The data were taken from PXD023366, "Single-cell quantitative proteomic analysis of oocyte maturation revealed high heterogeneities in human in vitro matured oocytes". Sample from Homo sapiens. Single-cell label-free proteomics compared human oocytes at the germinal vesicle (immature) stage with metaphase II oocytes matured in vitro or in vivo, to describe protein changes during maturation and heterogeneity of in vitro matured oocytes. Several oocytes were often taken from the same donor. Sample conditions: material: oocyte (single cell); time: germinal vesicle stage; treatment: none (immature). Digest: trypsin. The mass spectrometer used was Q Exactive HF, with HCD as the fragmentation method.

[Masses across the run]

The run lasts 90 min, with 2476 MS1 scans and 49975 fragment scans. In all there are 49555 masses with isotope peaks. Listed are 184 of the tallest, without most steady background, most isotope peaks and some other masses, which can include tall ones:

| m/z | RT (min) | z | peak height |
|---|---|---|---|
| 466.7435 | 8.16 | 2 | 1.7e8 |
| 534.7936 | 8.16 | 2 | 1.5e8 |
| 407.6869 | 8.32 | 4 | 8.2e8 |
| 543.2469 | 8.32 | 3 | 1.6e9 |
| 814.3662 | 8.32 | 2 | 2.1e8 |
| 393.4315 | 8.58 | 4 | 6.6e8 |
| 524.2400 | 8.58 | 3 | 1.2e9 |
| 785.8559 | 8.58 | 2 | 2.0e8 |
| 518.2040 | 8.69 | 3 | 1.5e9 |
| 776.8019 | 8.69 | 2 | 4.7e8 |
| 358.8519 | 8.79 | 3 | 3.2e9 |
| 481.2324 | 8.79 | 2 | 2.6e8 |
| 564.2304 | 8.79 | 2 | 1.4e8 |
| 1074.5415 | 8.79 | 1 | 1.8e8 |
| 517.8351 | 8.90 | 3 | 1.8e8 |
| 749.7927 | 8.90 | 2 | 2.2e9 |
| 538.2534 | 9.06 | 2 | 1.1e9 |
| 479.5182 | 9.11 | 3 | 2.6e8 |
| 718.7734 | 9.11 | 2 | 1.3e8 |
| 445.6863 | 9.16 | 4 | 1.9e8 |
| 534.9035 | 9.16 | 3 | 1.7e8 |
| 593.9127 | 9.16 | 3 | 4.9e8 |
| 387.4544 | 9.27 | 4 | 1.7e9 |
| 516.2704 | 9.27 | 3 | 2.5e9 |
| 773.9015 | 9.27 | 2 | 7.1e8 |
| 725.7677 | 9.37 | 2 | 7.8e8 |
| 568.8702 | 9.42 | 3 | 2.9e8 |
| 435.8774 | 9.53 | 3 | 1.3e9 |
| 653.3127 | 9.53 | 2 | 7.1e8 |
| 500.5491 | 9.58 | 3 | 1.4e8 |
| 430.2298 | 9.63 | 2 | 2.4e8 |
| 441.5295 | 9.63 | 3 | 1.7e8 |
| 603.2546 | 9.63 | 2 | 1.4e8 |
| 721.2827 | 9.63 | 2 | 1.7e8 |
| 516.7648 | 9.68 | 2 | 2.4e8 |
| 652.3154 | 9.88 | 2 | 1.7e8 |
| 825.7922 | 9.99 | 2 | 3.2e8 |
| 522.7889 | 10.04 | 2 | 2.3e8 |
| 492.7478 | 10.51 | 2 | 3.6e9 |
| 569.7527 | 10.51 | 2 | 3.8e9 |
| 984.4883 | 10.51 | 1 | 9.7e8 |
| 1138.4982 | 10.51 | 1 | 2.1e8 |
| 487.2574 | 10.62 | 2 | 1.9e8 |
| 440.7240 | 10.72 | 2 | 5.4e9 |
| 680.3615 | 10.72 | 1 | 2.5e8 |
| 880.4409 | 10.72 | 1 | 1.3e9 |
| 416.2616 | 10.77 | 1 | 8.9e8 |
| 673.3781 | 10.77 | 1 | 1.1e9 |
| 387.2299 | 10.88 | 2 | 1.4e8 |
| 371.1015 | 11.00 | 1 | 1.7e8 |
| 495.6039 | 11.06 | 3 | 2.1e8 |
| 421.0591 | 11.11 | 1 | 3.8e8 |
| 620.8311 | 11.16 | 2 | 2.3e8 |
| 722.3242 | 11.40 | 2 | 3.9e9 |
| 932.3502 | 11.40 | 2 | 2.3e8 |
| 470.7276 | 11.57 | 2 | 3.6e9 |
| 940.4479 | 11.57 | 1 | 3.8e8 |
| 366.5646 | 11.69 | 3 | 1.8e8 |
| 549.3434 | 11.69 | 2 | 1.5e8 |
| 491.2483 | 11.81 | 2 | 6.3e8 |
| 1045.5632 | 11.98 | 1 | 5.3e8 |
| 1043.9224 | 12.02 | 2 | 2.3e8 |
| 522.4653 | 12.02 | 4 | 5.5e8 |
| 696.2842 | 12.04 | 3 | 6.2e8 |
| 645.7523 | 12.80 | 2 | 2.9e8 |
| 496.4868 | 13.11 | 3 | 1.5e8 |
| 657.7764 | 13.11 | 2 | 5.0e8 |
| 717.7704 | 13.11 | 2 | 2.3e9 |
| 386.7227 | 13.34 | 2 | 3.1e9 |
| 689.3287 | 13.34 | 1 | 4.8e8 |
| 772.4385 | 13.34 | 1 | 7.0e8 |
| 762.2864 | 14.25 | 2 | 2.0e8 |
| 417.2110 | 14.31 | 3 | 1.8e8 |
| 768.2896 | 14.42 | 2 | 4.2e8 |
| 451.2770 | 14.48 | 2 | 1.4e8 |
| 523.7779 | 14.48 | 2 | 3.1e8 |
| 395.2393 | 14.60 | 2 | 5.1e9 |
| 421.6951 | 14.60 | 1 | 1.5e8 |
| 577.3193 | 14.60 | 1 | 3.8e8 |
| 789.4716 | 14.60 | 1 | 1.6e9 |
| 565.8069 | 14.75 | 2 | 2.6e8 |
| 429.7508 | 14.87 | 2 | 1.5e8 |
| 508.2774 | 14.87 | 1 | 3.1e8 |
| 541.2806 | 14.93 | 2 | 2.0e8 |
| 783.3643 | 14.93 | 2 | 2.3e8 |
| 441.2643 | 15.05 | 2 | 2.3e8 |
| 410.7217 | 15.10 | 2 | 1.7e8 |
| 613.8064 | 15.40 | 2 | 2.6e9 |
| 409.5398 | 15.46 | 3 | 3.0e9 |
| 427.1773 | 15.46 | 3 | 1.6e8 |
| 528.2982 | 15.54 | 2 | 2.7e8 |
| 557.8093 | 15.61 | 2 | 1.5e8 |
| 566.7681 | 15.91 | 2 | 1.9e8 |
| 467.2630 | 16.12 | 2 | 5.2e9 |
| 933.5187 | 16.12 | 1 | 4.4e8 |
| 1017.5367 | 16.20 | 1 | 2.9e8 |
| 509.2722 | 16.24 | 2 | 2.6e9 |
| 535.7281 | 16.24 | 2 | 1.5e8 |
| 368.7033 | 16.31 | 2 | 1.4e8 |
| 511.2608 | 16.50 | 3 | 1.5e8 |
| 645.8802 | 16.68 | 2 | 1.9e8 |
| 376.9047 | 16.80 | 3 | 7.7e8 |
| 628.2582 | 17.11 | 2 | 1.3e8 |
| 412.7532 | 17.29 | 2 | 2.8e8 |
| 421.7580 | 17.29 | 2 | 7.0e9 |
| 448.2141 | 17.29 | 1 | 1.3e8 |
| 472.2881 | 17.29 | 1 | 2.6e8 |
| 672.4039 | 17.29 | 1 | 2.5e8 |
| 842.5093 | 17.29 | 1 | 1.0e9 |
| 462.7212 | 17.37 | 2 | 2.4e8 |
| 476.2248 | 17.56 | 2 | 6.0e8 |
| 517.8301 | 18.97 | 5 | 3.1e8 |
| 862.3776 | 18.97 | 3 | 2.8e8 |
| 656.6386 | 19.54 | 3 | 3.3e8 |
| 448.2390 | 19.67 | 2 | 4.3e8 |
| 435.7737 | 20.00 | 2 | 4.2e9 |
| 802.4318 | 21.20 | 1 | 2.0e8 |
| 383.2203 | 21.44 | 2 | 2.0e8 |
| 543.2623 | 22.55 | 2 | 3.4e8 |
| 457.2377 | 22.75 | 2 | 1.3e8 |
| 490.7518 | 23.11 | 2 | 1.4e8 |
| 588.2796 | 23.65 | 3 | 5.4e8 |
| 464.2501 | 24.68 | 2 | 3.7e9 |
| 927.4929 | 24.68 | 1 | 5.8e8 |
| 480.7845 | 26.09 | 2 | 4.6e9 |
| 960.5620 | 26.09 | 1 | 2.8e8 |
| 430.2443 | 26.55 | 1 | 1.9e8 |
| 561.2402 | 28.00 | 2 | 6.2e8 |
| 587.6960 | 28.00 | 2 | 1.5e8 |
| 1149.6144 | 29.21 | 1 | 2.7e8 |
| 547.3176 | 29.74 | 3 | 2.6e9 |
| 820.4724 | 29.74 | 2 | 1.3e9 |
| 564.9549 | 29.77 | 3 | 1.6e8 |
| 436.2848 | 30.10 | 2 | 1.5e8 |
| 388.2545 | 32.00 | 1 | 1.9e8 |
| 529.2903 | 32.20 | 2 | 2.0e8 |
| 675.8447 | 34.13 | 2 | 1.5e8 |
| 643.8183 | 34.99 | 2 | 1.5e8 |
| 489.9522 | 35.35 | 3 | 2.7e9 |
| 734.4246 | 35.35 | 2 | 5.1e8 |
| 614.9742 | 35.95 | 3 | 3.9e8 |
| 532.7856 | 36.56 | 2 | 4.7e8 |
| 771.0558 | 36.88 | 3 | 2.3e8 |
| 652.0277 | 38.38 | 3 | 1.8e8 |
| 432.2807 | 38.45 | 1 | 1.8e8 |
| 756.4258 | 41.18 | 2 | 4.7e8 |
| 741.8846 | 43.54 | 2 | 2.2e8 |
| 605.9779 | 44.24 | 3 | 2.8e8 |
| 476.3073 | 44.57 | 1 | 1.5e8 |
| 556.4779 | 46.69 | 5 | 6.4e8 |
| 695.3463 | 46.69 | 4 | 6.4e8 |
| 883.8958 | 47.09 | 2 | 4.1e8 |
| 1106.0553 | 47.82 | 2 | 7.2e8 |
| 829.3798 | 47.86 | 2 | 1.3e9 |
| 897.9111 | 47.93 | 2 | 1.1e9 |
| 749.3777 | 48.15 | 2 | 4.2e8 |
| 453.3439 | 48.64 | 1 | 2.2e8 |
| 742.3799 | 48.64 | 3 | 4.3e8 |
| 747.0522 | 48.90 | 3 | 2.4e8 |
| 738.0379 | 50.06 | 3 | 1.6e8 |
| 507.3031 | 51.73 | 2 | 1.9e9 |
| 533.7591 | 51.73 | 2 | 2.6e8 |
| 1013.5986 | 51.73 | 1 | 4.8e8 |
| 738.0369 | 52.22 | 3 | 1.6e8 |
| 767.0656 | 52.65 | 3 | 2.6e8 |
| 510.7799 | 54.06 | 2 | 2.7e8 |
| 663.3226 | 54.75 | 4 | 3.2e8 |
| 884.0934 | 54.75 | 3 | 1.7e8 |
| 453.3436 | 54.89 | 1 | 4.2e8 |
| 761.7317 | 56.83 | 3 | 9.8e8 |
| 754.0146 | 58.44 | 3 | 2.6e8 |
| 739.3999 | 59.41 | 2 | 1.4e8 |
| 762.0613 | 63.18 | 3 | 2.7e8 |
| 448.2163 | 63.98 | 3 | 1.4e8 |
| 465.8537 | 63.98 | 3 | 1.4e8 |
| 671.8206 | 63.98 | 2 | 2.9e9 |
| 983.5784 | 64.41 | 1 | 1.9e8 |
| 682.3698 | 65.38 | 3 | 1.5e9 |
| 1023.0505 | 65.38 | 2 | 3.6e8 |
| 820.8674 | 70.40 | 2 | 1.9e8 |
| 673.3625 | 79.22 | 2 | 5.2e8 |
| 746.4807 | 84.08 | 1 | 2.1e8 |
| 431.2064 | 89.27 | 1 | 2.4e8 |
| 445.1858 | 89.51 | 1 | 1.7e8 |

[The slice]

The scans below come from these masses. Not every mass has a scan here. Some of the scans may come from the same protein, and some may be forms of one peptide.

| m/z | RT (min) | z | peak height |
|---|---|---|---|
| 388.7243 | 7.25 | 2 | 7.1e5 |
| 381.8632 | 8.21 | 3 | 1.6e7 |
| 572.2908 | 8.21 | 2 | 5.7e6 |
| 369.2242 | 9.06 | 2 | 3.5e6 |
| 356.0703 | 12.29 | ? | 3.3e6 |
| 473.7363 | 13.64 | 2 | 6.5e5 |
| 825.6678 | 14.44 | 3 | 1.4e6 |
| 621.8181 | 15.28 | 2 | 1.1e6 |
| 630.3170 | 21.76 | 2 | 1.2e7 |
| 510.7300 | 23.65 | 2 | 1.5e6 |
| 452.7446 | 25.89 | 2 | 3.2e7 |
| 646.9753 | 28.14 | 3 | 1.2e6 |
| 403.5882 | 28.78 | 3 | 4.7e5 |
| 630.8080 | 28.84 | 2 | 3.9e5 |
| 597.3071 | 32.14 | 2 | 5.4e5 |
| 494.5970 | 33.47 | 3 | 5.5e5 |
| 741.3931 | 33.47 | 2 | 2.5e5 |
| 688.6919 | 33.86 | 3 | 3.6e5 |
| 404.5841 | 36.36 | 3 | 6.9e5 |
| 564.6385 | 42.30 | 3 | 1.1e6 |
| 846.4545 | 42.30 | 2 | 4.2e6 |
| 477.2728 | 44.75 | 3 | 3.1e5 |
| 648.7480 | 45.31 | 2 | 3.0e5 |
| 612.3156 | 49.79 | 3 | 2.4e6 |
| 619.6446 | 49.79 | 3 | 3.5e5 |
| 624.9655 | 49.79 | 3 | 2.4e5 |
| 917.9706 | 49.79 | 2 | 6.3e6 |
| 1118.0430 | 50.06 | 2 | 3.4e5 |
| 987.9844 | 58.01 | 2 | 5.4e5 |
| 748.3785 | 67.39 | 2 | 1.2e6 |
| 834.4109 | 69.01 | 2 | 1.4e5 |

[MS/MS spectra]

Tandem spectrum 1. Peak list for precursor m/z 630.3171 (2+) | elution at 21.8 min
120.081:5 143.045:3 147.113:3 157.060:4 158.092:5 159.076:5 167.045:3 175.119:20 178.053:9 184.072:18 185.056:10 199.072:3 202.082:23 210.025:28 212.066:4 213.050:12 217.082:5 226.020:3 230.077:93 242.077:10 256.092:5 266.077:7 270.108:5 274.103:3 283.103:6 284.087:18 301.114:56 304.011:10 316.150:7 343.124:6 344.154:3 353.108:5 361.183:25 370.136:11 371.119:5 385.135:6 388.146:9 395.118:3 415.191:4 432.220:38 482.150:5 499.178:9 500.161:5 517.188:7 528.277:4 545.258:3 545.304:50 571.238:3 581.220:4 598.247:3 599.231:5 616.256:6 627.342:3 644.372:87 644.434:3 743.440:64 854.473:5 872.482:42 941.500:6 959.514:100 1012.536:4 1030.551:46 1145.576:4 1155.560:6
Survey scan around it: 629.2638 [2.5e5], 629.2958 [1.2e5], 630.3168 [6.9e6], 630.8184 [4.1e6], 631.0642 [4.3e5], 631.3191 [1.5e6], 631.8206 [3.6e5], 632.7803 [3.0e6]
Identified fragments:
| m/z | ion |
|---|---|
| 175.119 | y1 +R |
| 361.183 | y3 +GE |
| 432.220 | y4 +A |
| 545.304 | y5 +L |
| 644.372 | y6 +V |
| 743.440 | y7 +V |
| 872.482 | y8 +E |
| 959.514 | y9 +S |
| 1030.551 | y10 +A |
| 1145.576 | y11 +D |
| 230.077 | b2 +ND |
| 301.114 | b3 +A |
| 388.146 | b4 +S |
| 517.188 | b5 +E |
| 616.256 | b6 +V |
| 158.092 | y1-NH3 |
| 344.154 | y3-NH3 |
| 415.191 | y4-NH3 |
| 528.277 | y5-NH3 |
| 627.342 | y6-NH3 |
| 854.473 | y8-H2O |
| 941.500 | y9-H2O |
| 1012.536 | y10-H2O |
| 212.066 | b2-H2O |
| 213.050 | b2-NH3 |
| 283.103 | b3-H2O |
| 284.087 | b3-NH3 |
| 370.136 | b4-H2O |
| 371.119 | b4-NH3 |
| 499.178 | b5-H2O |
| 500.161 | b5-NH3 |
| 598.247 | b6-H2O |
| 599.231 | b6-NH3 |
| 202.082 | a2 |
| 159.076 | internal AS |
| 199.072 | internal SE-H2O |
| 217.082 | internal SE |
| 256.092 | internal DAS-H2O |
| 274.103 | internal DAS |
| 316.150 | internal SEV |
First choice: NDASEVVLAGER (firm)
From: E3 ubiquitin-protein ligase UHRF1 (UHRF1, Q96T88)

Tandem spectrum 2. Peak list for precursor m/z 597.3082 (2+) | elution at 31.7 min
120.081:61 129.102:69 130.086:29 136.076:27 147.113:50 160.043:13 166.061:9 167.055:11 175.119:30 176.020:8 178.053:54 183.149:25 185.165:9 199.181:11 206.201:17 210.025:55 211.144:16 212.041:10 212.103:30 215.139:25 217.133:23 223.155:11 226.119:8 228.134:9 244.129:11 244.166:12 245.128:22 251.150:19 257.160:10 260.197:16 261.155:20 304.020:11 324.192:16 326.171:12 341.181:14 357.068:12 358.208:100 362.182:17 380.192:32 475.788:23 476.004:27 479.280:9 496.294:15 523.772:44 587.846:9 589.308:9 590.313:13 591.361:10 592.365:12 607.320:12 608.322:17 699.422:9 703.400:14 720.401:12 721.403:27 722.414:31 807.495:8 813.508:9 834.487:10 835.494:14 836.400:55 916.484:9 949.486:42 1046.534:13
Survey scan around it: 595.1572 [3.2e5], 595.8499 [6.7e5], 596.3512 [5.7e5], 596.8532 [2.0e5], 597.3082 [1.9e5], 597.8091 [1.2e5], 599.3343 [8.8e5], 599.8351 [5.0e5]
Identified fragments:
| m/z | ion |
|---|---|
| 147.113 | y1 +K |
| 260.197 | y2 +L |
| 836.400 | y8 |
| 949.486 | y9 +L |
| 1046.534 | y10 +P |
| 523.772 | y10 2+ |
| 245.128 | b2 +FP |
| 358.208 | b3 +L |
| 129.102 | y1-H2O |
| 130.086 | y1-NH3 |
| 217.133 | a2 |
| 326.171 | internal PLD |
| 120.081 | immonium F |
First choice: FPLDSTGSELK (firm)
From: Ubiquitin domain-containing protein UBFD1 (UBFD1, O14562)

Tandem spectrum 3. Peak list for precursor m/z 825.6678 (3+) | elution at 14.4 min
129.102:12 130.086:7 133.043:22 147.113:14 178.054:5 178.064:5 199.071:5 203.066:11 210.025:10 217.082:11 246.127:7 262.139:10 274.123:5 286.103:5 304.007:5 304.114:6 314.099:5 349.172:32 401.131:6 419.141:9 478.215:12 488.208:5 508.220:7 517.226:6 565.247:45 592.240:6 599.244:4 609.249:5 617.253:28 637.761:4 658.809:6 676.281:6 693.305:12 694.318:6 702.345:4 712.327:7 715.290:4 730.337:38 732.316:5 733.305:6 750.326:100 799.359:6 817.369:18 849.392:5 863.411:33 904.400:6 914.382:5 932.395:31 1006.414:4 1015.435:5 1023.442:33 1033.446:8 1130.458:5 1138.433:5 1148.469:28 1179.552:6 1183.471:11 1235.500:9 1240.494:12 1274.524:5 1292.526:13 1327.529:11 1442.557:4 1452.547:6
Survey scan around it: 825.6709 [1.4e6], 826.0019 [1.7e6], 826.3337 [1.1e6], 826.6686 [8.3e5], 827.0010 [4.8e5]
Identified fragments:
| m/z | ion |
|---|---|
| 147.113 | y1 +K |
| 262.139 | y2 +D |
| 349.172 | y3 +S |
| 478.215 | y4 +E |
| 565.247 | y5 +S |
| 693.305 | y6 +Q |
| 750.326 | y7 +G |
| 863.411 | y8 +L |
| 1023.442 | y9 +C[+57.0215] |
| 1183.471 | y10 +C[+57.0215] |
| 592.240 | y10 2+ |
| 1240.494 | y11 +G |
| 1327.529 | y12 +S |
| 1442.557 | y13 +D |
| 488.208 | b4 |
| 617.253 | b5 +E |
| 730.337 | b6 +L |
| 817.369 | b7 +S |
| 932.395 | b8 +D |
| 1033.446 | b9 +T |
| 517.226 | b9 2+ |
| 1148.469 | b10 +D |
| 1235.500 | b11 +S |
| 1292.526 | b12 +G |
| 1452.547 | b13 +C[+57.0215] |
| 129.102 | y1-H2O |
| 130.086 | y1-NH3 |
| 274.123 | y5-H2O 2+ |
| 676.281 | y6-NH3 |
| 732.316 | y7-H2O |
| 733.305 | y7-NH3 |
| 1006.414 | y9-NH3 |
| 599.244 | b5-H2O |
| 712.327 | b6-H2O |
| 799.359 | b7-H2O |
| 914.382 | b8-H2O |
| 1015.435 | b9-H2O |
| 508.220 | b9-H2O 2+ |
| 1130.458 | b10-H2O |
| 609.249 | b11-H2O 2+ |
| 1274.524 | b12-H2O |
| 637.761 | b12-H2O 2+ |
| 702.345 | a6 |
| 904.400 | a8 |
| 199.071 | internal SE-H2O |
| 203.066 | internal DS |
| 217.082 | internal SE |
| 286.103 | internal SDT-H2O |
| 304.114 | internal SDT |
| 419.141 | internal SDTD |
| 133.043 | immonium C(cam) |
First choice: ERDSELSDTDSGC[+57.0215]C[+57.0215]LGQSESDK (firm)
From: E3 ubiquitin-protein ligase UHRF1 (UHRF1, Q96T88)

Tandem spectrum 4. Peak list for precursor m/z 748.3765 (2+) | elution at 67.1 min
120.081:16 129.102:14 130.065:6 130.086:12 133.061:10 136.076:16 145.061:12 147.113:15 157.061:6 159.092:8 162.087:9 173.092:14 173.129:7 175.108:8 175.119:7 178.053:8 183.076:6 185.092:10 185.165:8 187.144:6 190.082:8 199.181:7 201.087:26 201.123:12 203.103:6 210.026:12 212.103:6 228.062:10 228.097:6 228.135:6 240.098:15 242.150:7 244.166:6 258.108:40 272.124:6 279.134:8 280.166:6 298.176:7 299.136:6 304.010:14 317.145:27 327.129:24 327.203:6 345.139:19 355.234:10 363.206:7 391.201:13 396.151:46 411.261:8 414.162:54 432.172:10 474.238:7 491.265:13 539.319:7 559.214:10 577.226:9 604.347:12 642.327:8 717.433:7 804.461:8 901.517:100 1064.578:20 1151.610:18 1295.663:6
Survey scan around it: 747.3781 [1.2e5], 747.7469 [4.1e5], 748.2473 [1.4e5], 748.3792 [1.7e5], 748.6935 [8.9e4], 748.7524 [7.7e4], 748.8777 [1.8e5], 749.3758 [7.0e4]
Identified fragments: nothing assigned
First choice: no reliable match

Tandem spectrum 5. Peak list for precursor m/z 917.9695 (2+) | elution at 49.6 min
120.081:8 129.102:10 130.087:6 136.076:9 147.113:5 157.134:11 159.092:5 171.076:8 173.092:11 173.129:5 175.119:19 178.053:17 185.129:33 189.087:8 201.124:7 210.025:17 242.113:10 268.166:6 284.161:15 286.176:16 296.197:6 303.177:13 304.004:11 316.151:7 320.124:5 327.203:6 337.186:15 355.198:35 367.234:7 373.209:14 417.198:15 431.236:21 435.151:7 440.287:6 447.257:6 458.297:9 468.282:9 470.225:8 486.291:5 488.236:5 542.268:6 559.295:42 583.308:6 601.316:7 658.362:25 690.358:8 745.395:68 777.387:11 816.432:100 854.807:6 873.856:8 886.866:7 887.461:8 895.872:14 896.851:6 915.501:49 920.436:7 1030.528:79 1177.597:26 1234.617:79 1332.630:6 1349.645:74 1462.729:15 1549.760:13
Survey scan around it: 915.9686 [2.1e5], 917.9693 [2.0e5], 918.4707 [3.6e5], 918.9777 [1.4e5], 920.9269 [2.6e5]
Identified fragments:
| m/z | ion |
|---|---|
| 175.119 | y1 +R |
| 303.177 | y2 +Q |
| 431.236 | y3 +Q |
| 559.295 | y4 +Q |
| 658.362 | y5 +V |
| 745.395 | y6 +S |
| 816.432 | y7 +A |
| 915.501 | y8 +V |
| 1030.528 | y9 +D |
| 1234.617 | y11 +GF |
| 1349.645 | y12 +D |
| 1462.729 | y13 +L |
| 1549.760 | y14 +S |
| 185.129 | b2 +IA |
| 286.176 | b3 +T |
| 373.209 | b4 +S |
| 486.291 | b5 +L |
| 601.316 | b6 +D |
| 920.436 | b9 +GFD |
| 542.268 | y4-NH3 |
| 1332.630 | y12-NH3 |
| 268.166 | b3-H2O |
| 355.198 | b4-H2O |
| 468.282 | b5-H2O |
| 583.308 | b6-H2O |
| 157.134 | a2 |
| 458.297 | a5 |
| 171.076 | internal TS-H2O |
| 173.092 | internal AT |
| 173.129 | internal SL-CO |
| 189.087 | internal TS |
| 201.124 | internal SL |
| 316.151 | internal SLD |
| 320.124 | internal DGF |
| 417.198 | internal TSLD |
| 435.151 | internal DGFD |
| 120.081 | immonium F |
First choice: IATSLDGFDVASVQQQR (firm)
From: Perilipin-3 (PLIN3, O60664)

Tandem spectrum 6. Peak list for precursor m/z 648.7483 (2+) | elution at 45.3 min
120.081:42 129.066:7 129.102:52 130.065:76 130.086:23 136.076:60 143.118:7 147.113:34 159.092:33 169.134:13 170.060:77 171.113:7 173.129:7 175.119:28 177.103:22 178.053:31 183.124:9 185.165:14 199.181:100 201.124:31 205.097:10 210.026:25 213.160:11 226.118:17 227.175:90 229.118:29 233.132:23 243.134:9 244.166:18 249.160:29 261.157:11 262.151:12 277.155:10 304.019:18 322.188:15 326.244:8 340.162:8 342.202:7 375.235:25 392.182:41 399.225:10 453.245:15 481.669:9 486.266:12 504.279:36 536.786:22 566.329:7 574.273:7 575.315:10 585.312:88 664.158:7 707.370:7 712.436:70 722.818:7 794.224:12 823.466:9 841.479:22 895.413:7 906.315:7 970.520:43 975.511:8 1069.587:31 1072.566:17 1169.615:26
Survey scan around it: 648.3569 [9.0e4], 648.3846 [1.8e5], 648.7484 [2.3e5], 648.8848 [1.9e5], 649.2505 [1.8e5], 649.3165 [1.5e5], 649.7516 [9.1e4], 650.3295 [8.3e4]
Identified fragments:
| m/z | ion |
|---|---|
| 175.119 | y1 +R |
| 262.151 | y2 +S |
| 375.235 | y3 +I |
| 504.279 | y4 +E |
| 575.315 | y5 +A |
| 906.315 | y7 +YD[+52.9115] |
| 205.097 | b2 +GF |
| 486.266 | y4-H2O |
| 177.103 | a2 |
| 120.081 | immonium F |
| 136.076 | immonium Y |
| 159.092 | immonium W |
First choice: GFWYDAEISR + an iron(III) ion in place of three protons (+52.911 Da) (site open) (fair)
From: E3 ubiquitin-protein ligase UHRF1 (UHRF1, Q96T88), if the peptide is right

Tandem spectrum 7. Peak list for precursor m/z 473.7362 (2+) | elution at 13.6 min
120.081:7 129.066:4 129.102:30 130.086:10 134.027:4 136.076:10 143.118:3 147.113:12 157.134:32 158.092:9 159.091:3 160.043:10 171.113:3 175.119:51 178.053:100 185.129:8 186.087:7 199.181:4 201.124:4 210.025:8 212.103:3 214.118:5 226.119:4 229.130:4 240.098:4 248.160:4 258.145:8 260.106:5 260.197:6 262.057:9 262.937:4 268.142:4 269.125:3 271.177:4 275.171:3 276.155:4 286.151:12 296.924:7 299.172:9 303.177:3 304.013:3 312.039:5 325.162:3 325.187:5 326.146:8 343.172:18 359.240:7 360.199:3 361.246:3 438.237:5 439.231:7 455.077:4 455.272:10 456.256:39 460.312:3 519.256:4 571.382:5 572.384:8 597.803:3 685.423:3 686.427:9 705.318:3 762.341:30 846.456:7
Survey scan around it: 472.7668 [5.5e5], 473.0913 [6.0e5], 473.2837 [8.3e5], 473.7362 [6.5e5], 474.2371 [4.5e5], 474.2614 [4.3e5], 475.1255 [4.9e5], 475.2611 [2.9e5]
Identified fragments:
| m/z | ion |
|---|---|
| 147.113 | y1 +K |
| 276.155 | y2 +E |
| 519.256 | y4 +GW |
| 705.318 | y6 +GE |
| 762.341 | y7 +G |
| 185.129 | b2 +AL |
| 299.172 | b4 +GG |
| 129.102 | y1-H2O |
| 130.086 | y1-NH3 |
| 258.145 | y2-H2O |
| 157.134 | a2 |
| 271.177 | a4 |
| 159.091 | immonium W |
First choice: ALGGEGWEK (firm)
From: FAD synthase (FLAD1, Q8NFF5)

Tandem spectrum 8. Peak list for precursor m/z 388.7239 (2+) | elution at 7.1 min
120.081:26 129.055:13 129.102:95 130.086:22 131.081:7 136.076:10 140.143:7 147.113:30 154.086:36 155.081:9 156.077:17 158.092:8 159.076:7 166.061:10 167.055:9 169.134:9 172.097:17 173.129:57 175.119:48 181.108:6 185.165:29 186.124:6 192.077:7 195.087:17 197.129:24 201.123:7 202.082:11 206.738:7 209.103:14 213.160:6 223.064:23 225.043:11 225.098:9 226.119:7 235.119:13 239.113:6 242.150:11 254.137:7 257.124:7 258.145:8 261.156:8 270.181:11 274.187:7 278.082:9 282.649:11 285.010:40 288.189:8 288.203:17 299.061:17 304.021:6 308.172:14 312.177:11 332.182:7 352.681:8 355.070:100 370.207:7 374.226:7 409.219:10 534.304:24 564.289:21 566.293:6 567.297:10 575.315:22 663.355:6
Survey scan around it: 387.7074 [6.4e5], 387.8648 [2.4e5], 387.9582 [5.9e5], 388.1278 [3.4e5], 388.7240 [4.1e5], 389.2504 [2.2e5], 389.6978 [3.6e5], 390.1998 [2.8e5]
Identified fragments:
| m/z | ion |
|---|---|
| 156.077 | y1 +H |
| 257.124 | y2 +T |
| 370.207 | y3 +L |
| 254.137 | y4 2+ +H |
| 564.289 | y5 +G |
| 282.649 | y5 2+ |
| 663.355 | y6 +V |
| 332.182 | y6 2+ |
| 213.160 | b2 +IV |
| 270.181 | b3 +G |
| 239.113 | y2-H2O |
| 185.165 | a2 |
First choice: IVGHLTH (good)
From: Acetyl-CoA acetyltransferase, mitochondrial (ACAT1, P24752) (or a close relative)

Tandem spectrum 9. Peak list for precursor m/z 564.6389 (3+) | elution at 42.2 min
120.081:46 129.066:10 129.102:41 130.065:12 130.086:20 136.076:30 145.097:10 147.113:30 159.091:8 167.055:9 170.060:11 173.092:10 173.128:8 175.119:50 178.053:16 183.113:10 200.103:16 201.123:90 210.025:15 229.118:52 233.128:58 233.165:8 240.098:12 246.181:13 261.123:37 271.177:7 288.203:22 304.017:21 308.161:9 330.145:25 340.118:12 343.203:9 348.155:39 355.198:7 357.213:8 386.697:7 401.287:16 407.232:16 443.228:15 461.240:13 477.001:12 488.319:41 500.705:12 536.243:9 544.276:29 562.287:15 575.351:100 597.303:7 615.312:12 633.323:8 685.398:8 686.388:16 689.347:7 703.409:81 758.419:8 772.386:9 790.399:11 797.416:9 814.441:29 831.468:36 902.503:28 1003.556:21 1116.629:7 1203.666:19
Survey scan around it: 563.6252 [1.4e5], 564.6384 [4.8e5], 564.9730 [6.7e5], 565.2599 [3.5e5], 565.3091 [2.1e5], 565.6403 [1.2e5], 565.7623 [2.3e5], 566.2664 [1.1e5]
Identified fragments:
| m/z | ion |
|---|---|
| 175.119 | y1 +R |
| 288.203 | y2 +I |
| 401.287 | y3 +L |
| 488.319 | y4 +S |
| 575.351 | y5 +S |
| 703.409 | y6 +Q |
| 831.468 | y7 +Q |
| 902.503 | y8 +A |
| 1003.556 | y9 +T |
| 1116.629 | y10 +L |
| 1203.666 | y11 +S |
| 229.118 | b2 +VE |
| 689.347 | b6 |
| 790.399 | b7 +T |
| 271.177 | y2-NH3 |
| 685.398 | y6-H2O |
| 686.388 | y6-NH3 |
| 343.203 | y6-H2O 2+ |
| 814.441 | y7-NH3 |
| 407.232 | y7-H2O 2+ |
| 308.161 | b3-H2O |
| 772.386 | b7-H2O |
| 201.123 | a2 |
| 145.097 | internal TA-CO |
| 173.092 | internal TA |
| 200.103 | internal AQ |
| 233.128 | internal PY-CO |
| 261.123 | internal PY |
| 330.145 | internal PYS-H2O |
| 348.155 | internal PYS |
| 461.240 | internal PYSL |
| 562.287 | internal PYSLT |
| 633.323 | internal PYSLTA |
| 136.076 | immonium Y |
First choice: VEPYSLTAQQSSLIR (firm)
From: E3 ubiquitin-protein ligase UHRF1 (UHRF1, Q96T88)

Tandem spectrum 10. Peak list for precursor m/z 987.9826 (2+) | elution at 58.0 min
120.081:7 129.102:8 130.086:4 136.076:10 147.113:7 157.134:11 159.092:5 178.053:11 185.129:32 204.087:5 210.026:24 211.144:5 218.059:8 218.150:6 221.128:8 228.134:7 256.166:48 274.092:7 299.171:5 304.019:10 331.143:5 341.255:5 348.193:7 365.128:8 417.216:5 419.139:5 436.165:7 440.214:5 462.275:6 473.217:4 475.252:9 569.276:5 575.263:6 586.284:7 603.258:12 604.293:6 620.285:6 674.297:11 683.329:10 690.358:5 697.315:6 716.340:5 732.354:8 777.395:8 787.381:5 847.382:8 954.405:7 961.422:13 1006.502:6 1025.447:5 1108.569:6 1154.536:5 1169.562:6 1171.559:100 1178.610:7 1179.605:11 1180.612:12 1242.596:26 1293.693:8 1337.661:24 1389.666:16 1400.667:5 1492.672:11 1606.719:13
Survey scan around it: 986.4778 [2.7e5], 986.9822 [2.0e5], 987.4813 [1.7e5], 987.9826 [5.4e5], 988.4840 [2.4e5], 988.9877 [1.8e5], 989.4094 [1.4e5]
Identified fragments:
| m/z | ion |
|---|---|
| 147.113 | y1 +K |
| 218.150 | y2 +A |
| 475.252 | y5 +GAE |
| 604.293 | y6 +E |
| 732.354 | y7 +Q |
| 847.382 | y8 +D |
| 961.422 | y9 +N |
| 1171.559 | y11 +PI |
| 586.284 | y11 2+ |
| 1242.596 | y12 +A |
| 1389.666 | y13 +F |
| 1492.672 | y14 +C |
| 1606.719 | y15 +N |
| 185.129 | b2 +AL |
| 256.166 | b3 +A |
| 129.102 | y1-H2O |
| 130.086 | y1-NH3 |
| 1154.536 | y11-NH3 |
| 569.276 | b6-NH3 |
| 716.340 | b7-NH3 |
| 787.381 | b8-NH3 |
| 157.134 | a2 |
| 211.144 | internal PI |
| 218.059 | internal NC |
| 228.134 | internal LN |
| 299.171 | internal ALN |
| 331.143 | internal LNC |
| 365.128 | internal NCF |
| 436.165 | internal NCFA |
| 440.214 | internal PIND |
| 697.315 | internal PINDQE |
| 120.081 | immonium F |
First choice: ALALNCFAPINDQEGAEAK (firm)
From: E3 ubiquitin-protein ligase UHRF1 (UHRF1, Q96T88)

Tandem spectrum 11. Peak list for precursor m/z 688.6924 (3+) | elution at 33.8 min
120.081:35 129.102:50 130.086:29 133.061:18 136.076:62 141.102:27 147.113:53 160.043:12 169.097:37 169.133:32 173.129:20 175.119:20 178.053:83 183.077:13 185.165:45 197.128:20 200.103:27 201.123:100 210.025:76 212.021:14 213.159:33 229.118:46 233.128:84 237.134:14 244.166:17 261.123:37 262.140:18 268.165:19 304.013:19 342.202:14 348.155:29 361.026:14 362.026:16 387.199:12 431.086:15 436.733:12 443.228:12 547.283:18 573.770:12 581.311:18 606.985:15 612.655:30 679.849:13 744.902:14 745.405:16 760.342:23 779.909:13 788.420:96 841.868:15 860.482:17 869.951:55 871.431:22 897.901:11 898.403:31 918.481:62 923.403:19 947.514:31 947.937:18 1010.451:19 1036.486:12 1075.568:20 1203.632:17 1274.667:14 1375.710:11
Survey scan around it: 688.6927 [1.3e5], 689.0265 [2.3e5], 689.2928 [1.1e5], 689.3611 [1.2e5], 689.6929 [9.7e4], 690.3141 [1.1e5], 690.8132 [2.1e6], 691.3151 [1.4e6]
Compared with scan 9, the neutral mass is about 372.16 Da heavier. Recurring here: scan 9's b2. Moved by the same mass: scan 9's y1 to 547.283 (y4 here), y4 to 860.482 (y7 here), y5 to 947.514 (y8 here), y6 to 1075.568 (y9 here), y7 to 1203.632 (y10 here).
Identified fragments:
| m/z | ion |
|---|---|
| 147.113 | y1 +K |
| 262.140 | y2 +D |
| 547.283 | y4 +RE |
| 860.482 | y7 +SLI |
| 947.514 | y8 +S |
| 1075.568 | y9 +Q |
| 1203.632 | y10 +Q |
| 1274.667 | y11 +A |
| 1375.710 | y12 +T |
| 744.902 | y13 2+ +L |
| 788.420 | y14 2+ +S |
| 869.951 | y15 2+ +Y |
| 918.481 | y16 2+ +P |
| 612.655 | y16 3+ |
| 229.118 | b2 +VE |
| 129.102 | y1-H2O |
| 130.086 | y1-NH3 |
| 679.849 | y12-NH3 2+ |
| 779.909 | y14-NH3 2+ |
| 201.123 | a2 |
| 348.155 | internal PYS |
| 136.076 | immonium Y |
| 745.405 | y13 2+ isotope |
First choice: VEPYSLTAQQSSLIREDK (firm)
From: E3 ubiquitin-protein ligase UHRF1 (UHRF1, Q96T88)

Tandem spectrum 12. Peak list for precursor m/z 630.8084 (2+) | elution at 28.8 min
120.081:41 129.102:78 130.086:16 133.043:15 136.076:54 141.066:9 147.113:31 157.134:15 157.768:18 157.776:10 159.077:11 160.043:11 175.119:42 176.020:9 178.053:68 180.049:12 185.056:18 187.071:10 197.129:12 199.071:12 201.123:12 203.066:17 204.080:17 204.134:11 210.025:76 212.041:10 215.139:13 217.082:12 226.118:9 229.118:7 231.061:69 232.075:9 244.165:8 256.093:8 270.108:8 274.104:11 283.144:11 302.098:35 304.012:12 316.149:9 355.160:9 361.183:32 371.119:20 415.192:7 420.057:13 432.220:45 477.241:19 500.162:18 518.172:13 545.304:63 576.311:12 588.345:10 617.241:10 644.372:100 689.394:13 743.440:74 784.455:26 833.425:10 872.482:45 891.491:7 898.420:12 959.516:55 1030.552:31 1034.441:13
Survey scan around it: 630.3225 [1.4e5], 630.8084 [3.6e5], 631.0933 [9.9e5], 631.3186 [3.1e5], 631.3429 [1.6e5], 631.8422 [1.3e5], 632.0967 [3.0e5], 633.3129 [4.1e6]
Against scan 1, this peptide measures about 0.98 Da heavier. Shared peaks include that scan's y3, y4, y5, y6, y7, y8, y9 and y10. Moved by the same mass: scan 1's b2 to 231.061, b3 to 302.098, b5 to 518.172, b6 to 617.241.
Identified fragments:
| m/z | ion |
|---|---|
| 175.119 | y1 +R |
| 361.183 | y3 +GE |
| 432.220 | y4 +A |
| 545.304 | y5 +L |
| 644.372 | y6 +V |
| 743.440 | y7 +V |
| 872.482 | y8 +E |
| 959.516 | y9 +S |
| 1030.552 | y10 +A |
| 231.061 | b2 +N[+0.9840]D |
| 302.098 | b3 +A |
| 518.172 | b5 +SE |
| 617.241 | b6 +V |
| 415.192 | y4-NH3 |
| 371.119 | b4-H2O |
| 500.162 | b5-H2O |
| 203.066 | a2 |
| 274.104 | a3 |
| 141.066 | internal AS-H2O |
| 159.077 | internal AS |
| 187.071 | internal DA |
| 199.071 | internal SE-H2O |
| 201.123 | internal EV-CO |
| 217.082 | internal SE |
| 229.118 | internal EV |
| 316.149 | internal SEV |
First choice: N[+0.9840]DASEVVLAGER (firm)
From: E3 ubiquitin-protein ligase UHRF1 (UHRF1, Q96T88)

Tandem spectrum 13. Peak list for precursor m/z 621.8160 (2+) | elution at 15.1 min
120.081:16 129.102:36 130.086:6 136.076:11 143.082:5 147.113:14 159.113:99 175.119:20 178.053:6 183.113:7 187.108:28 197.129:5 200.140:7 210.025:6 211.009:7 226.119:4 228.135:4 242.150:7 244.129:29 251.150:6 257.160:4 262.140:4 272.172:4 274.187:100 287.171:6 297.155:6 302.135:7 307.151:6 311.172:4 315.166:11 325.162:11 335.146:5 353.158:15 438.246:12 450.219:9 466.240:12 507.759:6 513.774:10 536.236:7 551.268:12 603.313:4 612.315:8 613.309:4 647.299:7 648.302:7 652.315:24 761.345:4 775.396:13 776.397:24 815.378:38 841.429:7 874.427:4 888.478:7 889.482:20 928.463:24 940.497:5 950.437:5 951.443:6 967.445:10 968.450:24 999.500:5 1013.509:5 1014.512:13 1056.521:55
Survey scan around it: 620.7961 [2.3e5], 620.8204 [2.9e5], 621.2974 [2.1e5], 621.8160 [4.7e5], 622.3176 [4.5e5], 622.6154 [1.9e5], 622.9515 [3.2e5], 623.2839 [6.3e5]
Identified fragments:
| m/z | ion |
|---|---|
| 147.113 | y1 +K |
| 262.140 | y2 +D |
| 450.219 | y4 +ST |
| 551.268 | y5 +T |
| 652.315 | y6 +T |
| 815.378 | y7 +Y |
| 928.463 | y8 +L |
| 999.500 | y9 +A |
| 1056.521 | y10 +G |
| 187.108 | b2 +SV |
| 244.129 | b3 +G |
| 315.166 | b4 +A |
| 129.102 | y1-H2O |
| 130.086 | y1-NH3 |
| 226.119 | b3-H2O |
| 297.155 | b4-H2O |
| 775.396 | b8-H2O |
| 159.113 | a2 |
| 287.171 | a4 |
| 228.135 | internal VGA |
| 242.150 | internal GAL |
| 136.076 | immonium Y |
First choice: SVGALYTTSTDK (firm)
From: F-box/WD repeat-containing protein 9 (FBXW9, Q5XUX1)

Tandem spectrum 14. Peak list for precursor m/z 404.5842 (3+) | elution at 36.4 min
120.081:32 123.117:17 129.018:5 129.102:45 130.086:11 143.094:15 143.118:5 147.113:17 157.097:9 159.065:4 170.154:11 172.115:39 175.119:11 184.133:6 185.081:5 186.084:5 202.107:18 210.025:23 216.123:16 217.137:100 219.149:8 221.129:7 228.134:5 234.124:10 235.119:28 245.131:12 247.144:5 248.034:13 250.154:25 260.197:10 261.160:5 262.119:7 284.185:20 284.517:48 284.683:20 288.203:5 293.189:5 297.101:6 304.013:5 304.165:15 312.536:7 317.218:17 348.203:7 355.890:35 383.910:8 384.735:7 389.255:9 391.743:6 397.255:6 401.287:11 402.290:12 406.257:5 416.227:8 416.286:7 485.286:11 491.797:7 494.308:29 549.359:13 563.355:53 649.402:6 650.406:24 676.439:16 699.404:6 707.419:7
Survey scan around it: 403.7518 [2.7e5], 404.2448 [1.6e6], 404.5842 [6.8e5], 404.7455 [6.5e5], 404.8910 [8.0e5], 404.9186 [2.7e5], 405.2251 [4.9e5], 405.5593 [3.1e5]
Identified fragments: nothing assigned
First choice: none found

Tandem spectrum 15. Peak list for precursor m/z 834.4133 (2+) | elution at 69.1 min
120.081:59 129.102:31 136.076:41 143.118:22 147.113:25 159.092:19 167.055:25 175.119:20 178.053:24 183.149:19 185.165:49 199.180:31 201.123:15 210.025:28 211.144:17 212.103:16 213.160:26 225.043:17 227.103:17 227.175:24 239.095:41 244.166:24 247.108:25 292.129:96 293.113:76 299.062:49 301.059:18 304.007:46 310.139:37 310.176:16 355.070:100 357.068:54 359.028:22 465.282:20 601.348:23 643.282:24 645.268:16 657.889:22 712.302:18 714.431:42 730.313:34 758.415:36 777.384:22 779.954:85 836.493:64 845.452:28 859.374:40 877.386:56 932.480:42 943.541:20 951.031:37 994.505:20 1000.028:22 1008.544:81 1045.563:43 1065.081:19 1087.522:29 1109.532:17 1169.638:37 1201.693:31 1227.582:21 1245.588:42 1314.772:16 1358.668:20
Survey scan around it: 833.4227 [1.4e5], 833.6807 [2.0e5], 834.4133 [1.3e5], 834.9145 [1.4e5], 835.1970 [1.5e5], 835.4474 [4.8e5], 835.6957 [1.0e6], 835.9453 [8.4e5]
Identified fragments:
| m/z | ion |
|---|---|
| 310.139 | y2 +QY |
| 643.282 | b6 |
| 730.313 | b7 +S |
| 877.386 | b8 +F |
| 1087.522 | b10 +PI |
| 1245.588 | b12 +TG |
| 1358.668 | b13 +I |
| 292.129 | y2-H2O |
| 293.113 | y2-NH3 |
| 712.302 | b7-H2O |
| 859.374 | b8-H2O |
| 1227.582 | b12-H2O |
| 120.081 | immonium F |
| 136.076 | immonium Y |
First choice: SFDVGHSFPITGIQY (good)
From: F-box/WD repeat-containing protein 9 (FBXW9, Q5XUX1)

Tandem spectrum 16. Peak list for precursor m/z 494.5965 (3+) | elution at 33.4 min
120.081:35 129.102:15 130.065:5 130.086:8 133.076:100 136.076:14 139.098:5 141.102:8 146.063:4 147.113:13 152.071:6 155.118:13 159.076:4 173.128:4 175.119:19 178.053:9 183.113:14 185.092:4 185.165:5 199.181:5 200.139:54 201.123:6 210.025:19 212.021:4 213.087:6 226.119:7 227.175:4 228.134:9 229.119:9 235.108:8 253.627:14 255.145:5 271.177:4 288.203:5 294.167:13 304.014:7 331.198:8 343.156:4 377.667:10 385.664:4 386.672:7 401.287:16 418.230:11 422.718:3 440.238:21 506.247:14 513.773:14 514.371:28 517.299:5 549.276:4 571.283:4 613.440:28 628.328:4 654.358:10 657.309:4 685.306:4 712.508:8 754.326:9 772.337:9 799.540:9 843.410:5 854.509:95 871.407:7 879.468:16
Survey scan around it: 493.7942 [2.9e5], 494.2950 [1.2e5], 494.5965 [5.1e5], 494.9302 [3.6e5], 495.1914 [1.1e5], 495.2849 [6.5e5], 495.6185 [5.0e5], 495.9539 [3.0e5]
Identified fragments:
| m/z | ion |
|---|---|
| 147.113 | y1 +K |
| 331.198 | y3 +PS |
| 418.230 | y4 +S |
| 517.299 | y5 +V |
| 654.358 | y6 +H |
| 879.468 | y8 +PQ |
| 440.238 | y8 2+ |
| 513.773 | y9 2+ +F |
| 571.283 | y10 2+ +D |
| 228.134 | b2 +NI |
| 129.102 | y1-H2O |
| 130.086 | y1-NH3 |
| 200.139 | a2 |
| 549.276 | internal PQHVS |
| 120.081 | immonium F |
First choice: NILDFPQHVSPSK (firm)
From: Thimet oligopeptidase (THOP1, P52888)

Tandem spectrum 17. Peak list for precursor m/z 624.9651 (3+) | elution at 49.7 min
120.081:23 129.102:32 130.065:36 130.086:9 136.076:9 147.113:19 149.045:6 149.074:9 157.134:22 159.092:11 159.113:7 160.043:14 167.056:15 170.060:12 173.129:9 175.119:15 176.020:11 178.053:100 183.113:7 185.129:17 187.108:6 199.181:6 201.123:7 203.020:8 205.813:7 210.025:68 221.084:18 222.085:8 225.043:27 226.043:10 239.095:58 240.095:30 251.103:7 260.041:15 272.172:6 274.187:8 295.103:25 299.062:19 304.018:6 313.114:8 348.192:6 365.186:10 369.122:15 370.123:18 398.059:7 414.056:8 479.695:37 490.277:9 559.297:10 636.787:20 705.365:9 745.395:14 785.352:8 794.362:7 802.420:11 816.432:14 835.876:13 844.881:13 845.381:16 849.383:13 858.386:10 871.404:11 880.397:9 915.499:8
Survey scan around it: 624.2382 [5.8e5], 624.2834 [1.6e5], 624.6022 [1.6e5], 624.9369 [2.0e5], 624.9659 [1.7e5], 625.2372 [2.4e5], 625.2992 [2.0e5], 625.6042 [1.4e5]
Against scan 5, this peptide measures about 37.95 Da heavier. The peaks in common include scan 5's b2, y1, y4, y6, y7 and y8.
Identified fragments:
| m/z | ion |
|---|---|
| 175.119 | y1 +R |
| 559.297 | y4 +QQQ |
| 745.395 | y6 +SV |
| 816.432 | y7 +A |
| 915.499 | y8 +V |
| 636.787 | y11 2+ +GFD[+37.9469] |
| 794.362 | y14 2+ +SLD |
| 844.881 | y15 2+ +T |
| 880.397 | y16 2+ +A |
| 185.129 | b2 +IA |
| 785.352 | y14-H2O 2+ |
| 835.876 | y15-H2O 2+ |
| 157.134 | a2 |
| 120.081 | immonium F |
| 845.381 | y15 2+ isotope |
First choice: IATSLDGFDVASVQQQR, carrying a calcium ion in place of two protons (+37.947 Da) at an undetermined site (good)
From: Perilipin-3 (PLIN3, O60664)

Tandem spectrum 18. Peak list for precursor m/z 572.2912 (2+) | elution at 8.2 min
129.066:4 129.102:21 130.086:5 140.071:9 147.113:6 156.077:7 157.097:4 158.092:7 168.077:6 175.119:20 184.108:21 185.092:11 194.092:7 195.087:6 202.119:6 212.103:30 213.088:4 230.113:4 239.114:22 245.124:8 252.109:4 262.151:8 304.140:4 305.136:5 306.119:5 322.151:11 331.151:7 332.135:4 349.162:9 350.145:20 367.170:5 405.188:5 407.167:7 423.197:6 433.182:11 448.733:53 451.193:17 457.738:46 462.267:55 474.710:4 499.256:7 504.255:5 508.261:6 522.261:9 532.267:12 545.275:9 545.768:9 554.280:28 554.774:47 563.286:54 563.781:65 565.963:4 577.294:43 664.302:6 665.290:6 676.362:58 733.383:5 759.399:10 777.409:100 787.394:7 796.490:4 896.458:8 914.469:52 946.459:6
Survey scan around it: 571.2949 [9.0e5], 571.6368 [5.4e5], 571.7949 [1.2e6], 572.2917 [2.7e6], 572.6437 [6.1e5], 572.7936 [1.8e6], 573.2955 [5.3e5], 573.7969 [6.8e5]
Identified fragments:
| m/z | ion |
|---|---|
| 175.119 | y1 +R |
| 262.151 | y2 +S |
| 462.267 | y4 +SL |
| 577.294 | y5 +D |
| 676.362 | y6 +V |
| 777.409 | y7 +T |
| 914.469 | y8 +H |
| 457.738 | y8 2+ |
| 508.261 | y9 2+ +T |
| 230.113 | b2 +QT |
| 367.170 | b3 +H |
| 158.092 | y1-NH3 |
| 245.124 | y2-NH3 |
| 759.399 | y7-H2O |
| 896.458 | y8-H2O |
| 448.733 | y8-H2O 2+ |
| 499.256 | y9-H2O 2+ |
| 212.103 | b2-H2O |
| 213.088 | b2-NH3 |
| 349.162 | b3-H2O |
| 350.145 | b3-NH3 |
| 451.193 | b4-NH3 |
| 664.302 | b6-H2O |
| 665.290 | b6-NH3 |
| 202.119 | a2 |
| 563.286 | parent-H2O 2+ |
| 563.781 | parent-NH3 2+ |
| 239.114 | internal TH |
First choice: QTHTVDSLSR (firm)
From: E3 ubiquitin-protein ligase UHRF1 (UHRF1, Q96T88)

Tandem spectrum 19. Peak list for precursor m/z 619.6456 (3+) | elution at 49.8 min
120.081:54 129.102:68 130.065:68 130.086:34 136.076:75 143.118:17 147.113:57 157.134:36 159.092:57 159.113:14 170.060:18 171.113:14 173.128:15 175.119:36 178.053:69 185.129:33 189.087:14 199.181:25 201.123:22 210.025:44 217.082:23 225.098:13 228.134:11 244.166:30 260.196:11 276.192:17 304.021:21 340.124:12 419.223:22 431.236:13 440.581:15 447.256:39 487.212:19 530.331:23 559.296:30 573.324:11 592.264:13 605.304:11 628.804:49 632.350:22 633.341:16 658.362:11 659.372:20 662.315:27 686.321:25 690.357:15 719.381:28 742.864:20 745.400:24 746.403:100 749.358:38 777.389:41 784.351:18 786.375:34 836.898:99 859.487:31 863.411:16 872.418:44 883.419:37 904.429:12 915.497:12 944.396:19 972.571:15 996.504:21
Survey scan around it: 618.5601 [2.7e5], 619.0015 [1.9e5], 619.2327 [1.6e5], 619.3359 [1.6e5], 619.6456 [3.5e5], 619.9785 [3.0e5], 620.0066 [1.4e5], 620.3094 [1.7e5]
Relative to scan 5, this peptide measures about 21.99 Da heavier. The peaks in common include scan 5's b2, y1, y3, y4, y5, y6 and y8.
Identified fragments:
| m/z | ion |
|---|---|
| 175.119 | y1 +R |
| 431.236 | y3 +QQ |
| 559.296 | y4 +Q |
| 658.362 | y5 +V |
| 745.400 | y6 +S |
| 915.497 | y8 +VA |
| 628.804 | y11 2+ +GFD[+21.9819] |
| 686.321 | y12 2+ +D |
| 742.864 | y13 2+ +L |
| 786.375 | y14 2+ +S |
| 836.898 | y15 2+ +T |
| 872.418 | y16 2+ +A |
| 185.129 | b2 +IA |
| 863.411 | y16-H2O 2+ |
| 157.134 | a2 |
| 120.081 | immonium F |
First choice: IATSLDGFDVASVQQQR + a sodium ion in place of a proton (+21.982 Da) (site open) (good)
From: Perilipin-3 (PLIN3, O60664)

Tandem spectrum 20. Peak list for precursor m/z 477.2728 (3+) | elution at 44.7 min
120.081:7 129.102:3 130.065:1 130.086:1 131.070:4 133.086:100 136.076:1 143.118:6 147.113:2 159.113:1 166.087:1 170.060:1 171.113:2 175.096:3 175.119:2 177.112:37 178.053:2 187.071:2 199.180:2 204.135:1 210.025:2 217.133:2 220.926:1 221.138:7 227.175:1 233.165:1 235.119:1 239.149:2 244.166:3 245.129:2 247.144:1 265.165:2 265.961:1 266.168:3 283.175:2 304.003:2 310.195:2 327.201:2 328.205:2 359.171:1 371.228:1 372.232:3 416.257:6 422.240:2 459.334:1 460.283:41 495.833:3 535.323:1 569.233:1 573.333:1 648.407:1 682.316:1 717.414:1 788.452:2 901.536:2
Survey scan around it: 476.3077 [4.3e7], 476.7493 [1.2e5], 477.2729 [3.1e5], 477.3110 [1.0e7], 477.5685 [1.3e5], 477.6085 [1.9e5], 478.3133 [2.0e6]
Identified fragments:
| m/z | ion |
|---|---|
| 147.113 | y1 +K |
| 717.414 | y6 |
| 788.452 | y7 +A |
| 901.536 | y8 +L |
| 573.333 | y10 2+ +PF |
| 171.113 | b2 +AV |
| 129.102 | y1-H2O |
| 130.086 | y1-NH3 |
| 143.118 | a2 |
| 120.081 | immonium F |
First choice: AVNPFLADVDKLK (good)
From: Cytoskeleton-associated protein 5 (CKAP5, Q14008)
Likely interfering peptide: SHTDQLVLIFAGK, charge 3, m/z 476.93; its peaks: y2 204.135, y4 422.240, y5 535.323, b5 569.233, y6 648.407, b6 682.316

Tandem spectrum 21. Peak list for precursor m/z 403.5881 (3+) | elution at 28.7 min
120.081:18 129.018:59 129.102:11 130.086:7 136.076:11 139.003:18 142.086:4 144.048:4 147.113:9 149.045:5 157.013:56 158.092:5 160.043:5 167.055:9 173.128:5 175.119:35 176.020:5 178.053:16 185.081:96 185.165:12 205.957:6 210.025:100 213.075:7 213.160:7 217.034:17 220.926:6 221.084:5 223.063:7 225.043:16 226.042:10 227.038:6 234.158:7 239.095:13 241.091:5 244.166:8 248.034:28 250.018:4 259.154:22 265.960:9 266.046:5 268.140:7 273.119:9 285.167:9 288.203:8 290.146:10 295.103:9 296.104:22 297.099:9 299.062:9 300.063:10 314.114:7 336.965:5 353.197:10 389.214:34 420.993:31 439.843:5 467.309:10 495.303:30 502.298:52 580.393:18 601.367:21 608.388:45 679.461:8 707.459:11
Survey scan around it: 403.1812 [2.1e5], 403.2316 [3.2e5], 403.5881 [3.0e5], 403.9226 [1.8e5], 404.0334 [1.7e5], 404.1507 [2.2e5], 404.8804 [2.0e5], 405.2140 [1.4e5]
Identified fragments:
| m/z | ion |
|---|---|
| 175.119 | y1 +R |
| 290.146 | y2 +D |
| 389.214 | y3 +V |
| 502.298 | y4 +L |
| 601.367 | y5 +V |
| 285.167 | b2 +QR |
| 495.303 | b4 +PL |
| 608.388 | b5 +L |
| 707.459 | b6 +V |
| 158.092 | y1-NH3 |
| 273.119 | y2-NH3 |
| 268.140 | b2-NH3 |
| 467.309 | a4 |
| 580.393 | a5 |
| 679.461 | a6 |
First choice: QRPLLVLVDR (firm)
From: Sec1 family domain-containing protein 1 (SCFD1, Q8WVM8)

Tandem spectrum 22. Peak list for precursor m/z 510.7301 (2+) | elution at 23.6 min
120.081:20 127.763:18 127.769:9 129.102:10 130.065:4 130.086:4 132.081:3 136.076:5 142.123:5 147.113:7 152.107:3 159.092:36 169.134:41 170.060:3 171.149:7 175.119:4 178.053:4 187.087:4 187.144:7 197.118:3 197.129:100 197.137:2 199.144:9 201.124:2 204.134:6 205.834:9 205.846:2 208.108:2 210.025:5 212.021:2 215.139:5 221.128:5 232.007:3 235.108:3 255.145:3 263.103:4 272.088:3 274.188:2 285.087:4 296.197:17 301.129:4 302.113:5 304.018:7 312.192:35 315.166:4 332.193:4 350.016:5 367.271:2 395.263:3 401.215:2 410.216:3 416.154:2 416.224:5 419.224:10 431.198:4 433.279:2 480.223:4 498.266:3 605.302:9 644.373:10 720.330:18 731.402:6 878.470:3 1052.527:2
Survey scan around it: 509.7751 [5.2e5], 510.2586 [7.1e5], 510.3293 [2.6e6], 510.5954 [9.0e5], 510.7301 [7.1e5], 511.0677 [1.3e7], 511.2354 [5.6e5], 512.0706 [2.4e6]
Identified fragments:
| m/z | ion |
|---|---|
| 147.113 | y1 +K |
| 204.134 | y2 +G |
| 332.193 | y3 +Q |
| 419.224 | y4 +S |
| 605.302 | y5 +W |
| 720.330 | y6 +D |
| 301.129 | b3 +GGW |
| 416.154 | b4 +D |
| 129.102 | y1-H2O |
| 130.086 | y1-NH3 |
| 315.166 | y3-NH3 |
| 401.215 | y4-H2O |
| 159.092 | immonium W |
First choice: GGWDWSQGK (firm)
From: Sperm-egg fusion protein Juno (IZUMO1R, A6ND01)

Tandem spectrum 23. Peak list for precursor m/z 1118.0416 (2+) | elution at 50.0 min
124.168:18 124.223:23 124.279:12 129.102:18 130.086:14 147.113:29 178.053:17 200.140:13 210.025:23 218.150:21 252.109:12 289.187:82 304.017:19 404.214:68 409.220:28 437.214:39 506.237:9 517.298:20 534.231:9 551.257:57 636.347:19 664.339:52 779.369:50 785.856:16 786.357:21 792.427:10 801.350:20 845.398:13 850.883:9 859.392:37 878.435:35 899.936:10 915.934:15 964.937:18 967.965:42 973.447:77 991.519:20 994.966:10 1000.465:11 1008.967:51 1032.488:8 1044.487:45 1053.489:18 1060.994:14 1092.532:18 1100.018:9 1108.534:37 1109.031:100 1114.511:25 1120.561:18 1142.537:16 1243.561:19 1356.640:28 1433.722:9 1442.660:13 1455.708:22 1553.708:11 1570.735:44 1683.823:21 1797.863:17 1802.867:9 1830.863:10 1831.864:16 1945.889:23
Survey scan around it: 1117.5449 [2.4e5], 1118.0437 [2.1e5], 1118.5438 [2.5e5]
Identified fragments:
| m/z | ion |
|---|---|
| 147.113 | y1 +K |
| 218.150 | y2 +A |
| 289.187 | y3 +A |
| 899.936 | y16 2+ |
| 437.214 | b4 |
| 551.257 | b5 +N |
| 664.339 | b6 +I |
| 779.369 | b7 +D |
| 878.435 | b8 +V |
| 991.519 | b9 +L |
| 1120.561 | b10 +E |
| 129.102 | y1-H2O |
| 130.086 | y1-NH3 |
| 200.140 | y2-H2O |
| 1553.708 | y14-H2O |
| 534.231 | b5-NH3 |
| 964.937 | b17-H2O 2+ |
| 1000.465 | b18-H2O 2+ |
| 409.220 | a4 |
| 636.347 | a6 |
| 1109.031 | parent-H2O 2+ |
First choice: LGEHNIDVLEGNEQFINAAK with an aluminium ion in place of three protons (+23.958 Da) (unlocalised) (good)
From: Trypsin (P00761, Sus scrofa), a common contaminant

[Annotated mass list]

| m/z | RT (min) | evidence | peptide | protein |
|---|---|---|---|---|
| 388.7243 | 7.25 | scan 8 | IVGHLTH | ACAT1 (or a close relative) |
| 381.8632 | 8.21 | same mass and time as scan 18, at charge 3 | QTHTVDSLSR | UHRF1 |
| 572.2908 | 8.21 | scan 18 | QTHTVDSLSR | UHRF1 |
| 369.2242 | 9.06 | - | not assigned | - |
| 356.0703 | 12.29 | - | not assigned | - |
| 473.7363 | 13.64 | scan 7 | ALGGEGWEK | FLAD1 |
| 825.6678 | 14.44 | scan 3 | ERDSELSDTDSGC[+57.0215]C[+57.0215]LGQSESDK | UHRF1 |
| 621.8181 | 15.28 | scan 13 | SVGALYTTSTDK | FBXW9 |
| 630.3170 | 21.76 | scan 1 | NDASEVVLAGER | UHRF1 |
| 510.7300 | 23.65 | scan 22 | GGWDWSQGK | IZUMO1R |
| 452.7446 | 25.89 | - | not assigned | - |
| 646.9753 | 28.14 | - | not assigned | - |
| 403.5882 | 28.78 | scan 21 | QRPLLVLVDR | SCFD1 |
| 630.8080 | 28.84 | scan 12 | N[+0.9840]DASEVVLAGER | UHRF1 |
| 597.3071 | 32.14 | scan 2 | FPLDSTGSELK | UBFD1 |
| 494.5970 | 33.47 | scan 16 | NILDFPQHVSPSK | THOP1 |
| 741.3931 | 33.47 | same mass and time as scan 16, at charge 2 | NILDFPQHVSPSK | THOP1 |
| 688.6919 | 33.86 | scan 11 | VEPYSLTAQQSSLIREDK | UHRF1 |
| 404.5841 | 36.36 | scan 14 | not assigned | - |
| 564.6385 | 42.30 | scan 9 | VEPYSLTAQQSSLIR | UHRF1 |
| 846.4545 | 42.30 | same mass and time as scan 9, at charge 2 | VEPYSLTAQQSSLIR | UHRF1 |
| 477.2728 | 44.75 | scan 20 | AVNPFLADVDKLK | CKAP5 |
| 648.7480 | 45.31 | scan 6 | GFWYDAEISR and an iron(III) ion in place of three protons (+52.911 Da), position not fixed by the fragments (uncertain) | UHRF1, if the peptide is right |
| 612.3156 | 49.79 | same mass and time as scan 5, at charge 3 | IATSLDGFDVASVQQQR | PLIN3 |
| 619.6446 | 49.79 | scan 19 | IATSLDGFDVASVQQQR with a sodium ion in place of a proton (+21.982 Da); the site is not settled | PLIN3 |
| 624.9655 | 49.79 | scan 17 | IATSLDGFDVASVQQQR + a calcium ion in place of two protons (+37.947 Da) (site open) | PLIN3 |
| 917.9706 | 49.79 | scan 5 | IATSLDGFDVASVQQQR | PLIN3 |
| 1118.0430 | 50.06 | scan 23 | LGEHNIDVLEGNEQFINAAK + an aluminium ion in place of three protons (+23.958 Da) (site open) | Trypsin (P00761) of Sus scrofa, a contaminant |
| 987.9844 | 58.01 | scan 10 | ALALNCFAPINDQEGAEAK | UHRF1 |
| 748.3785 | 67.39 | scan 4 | not assigned | - |
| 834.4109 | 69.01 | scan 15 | SFDVGHSFPITGIQY | FBXW9 |

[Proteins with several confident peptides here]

- Scans 1, 3, 9, 10, 11, 12 and 18: 6 peptides of E3 ubiquitin-protein ligase UHRF1 (UHRF1, Q96T88). These scans cover residues 12-21, 85-106, 365-376, 507-525 and 671-688 of its 793 residues. Scan 6 may belong here too.
- Scans 13 and 15: 2 peptides of F-box/WD repeat-containing protein 9 (FBXW9, Q5XUX1). These scans cover residues 383-409 of its 458 residues.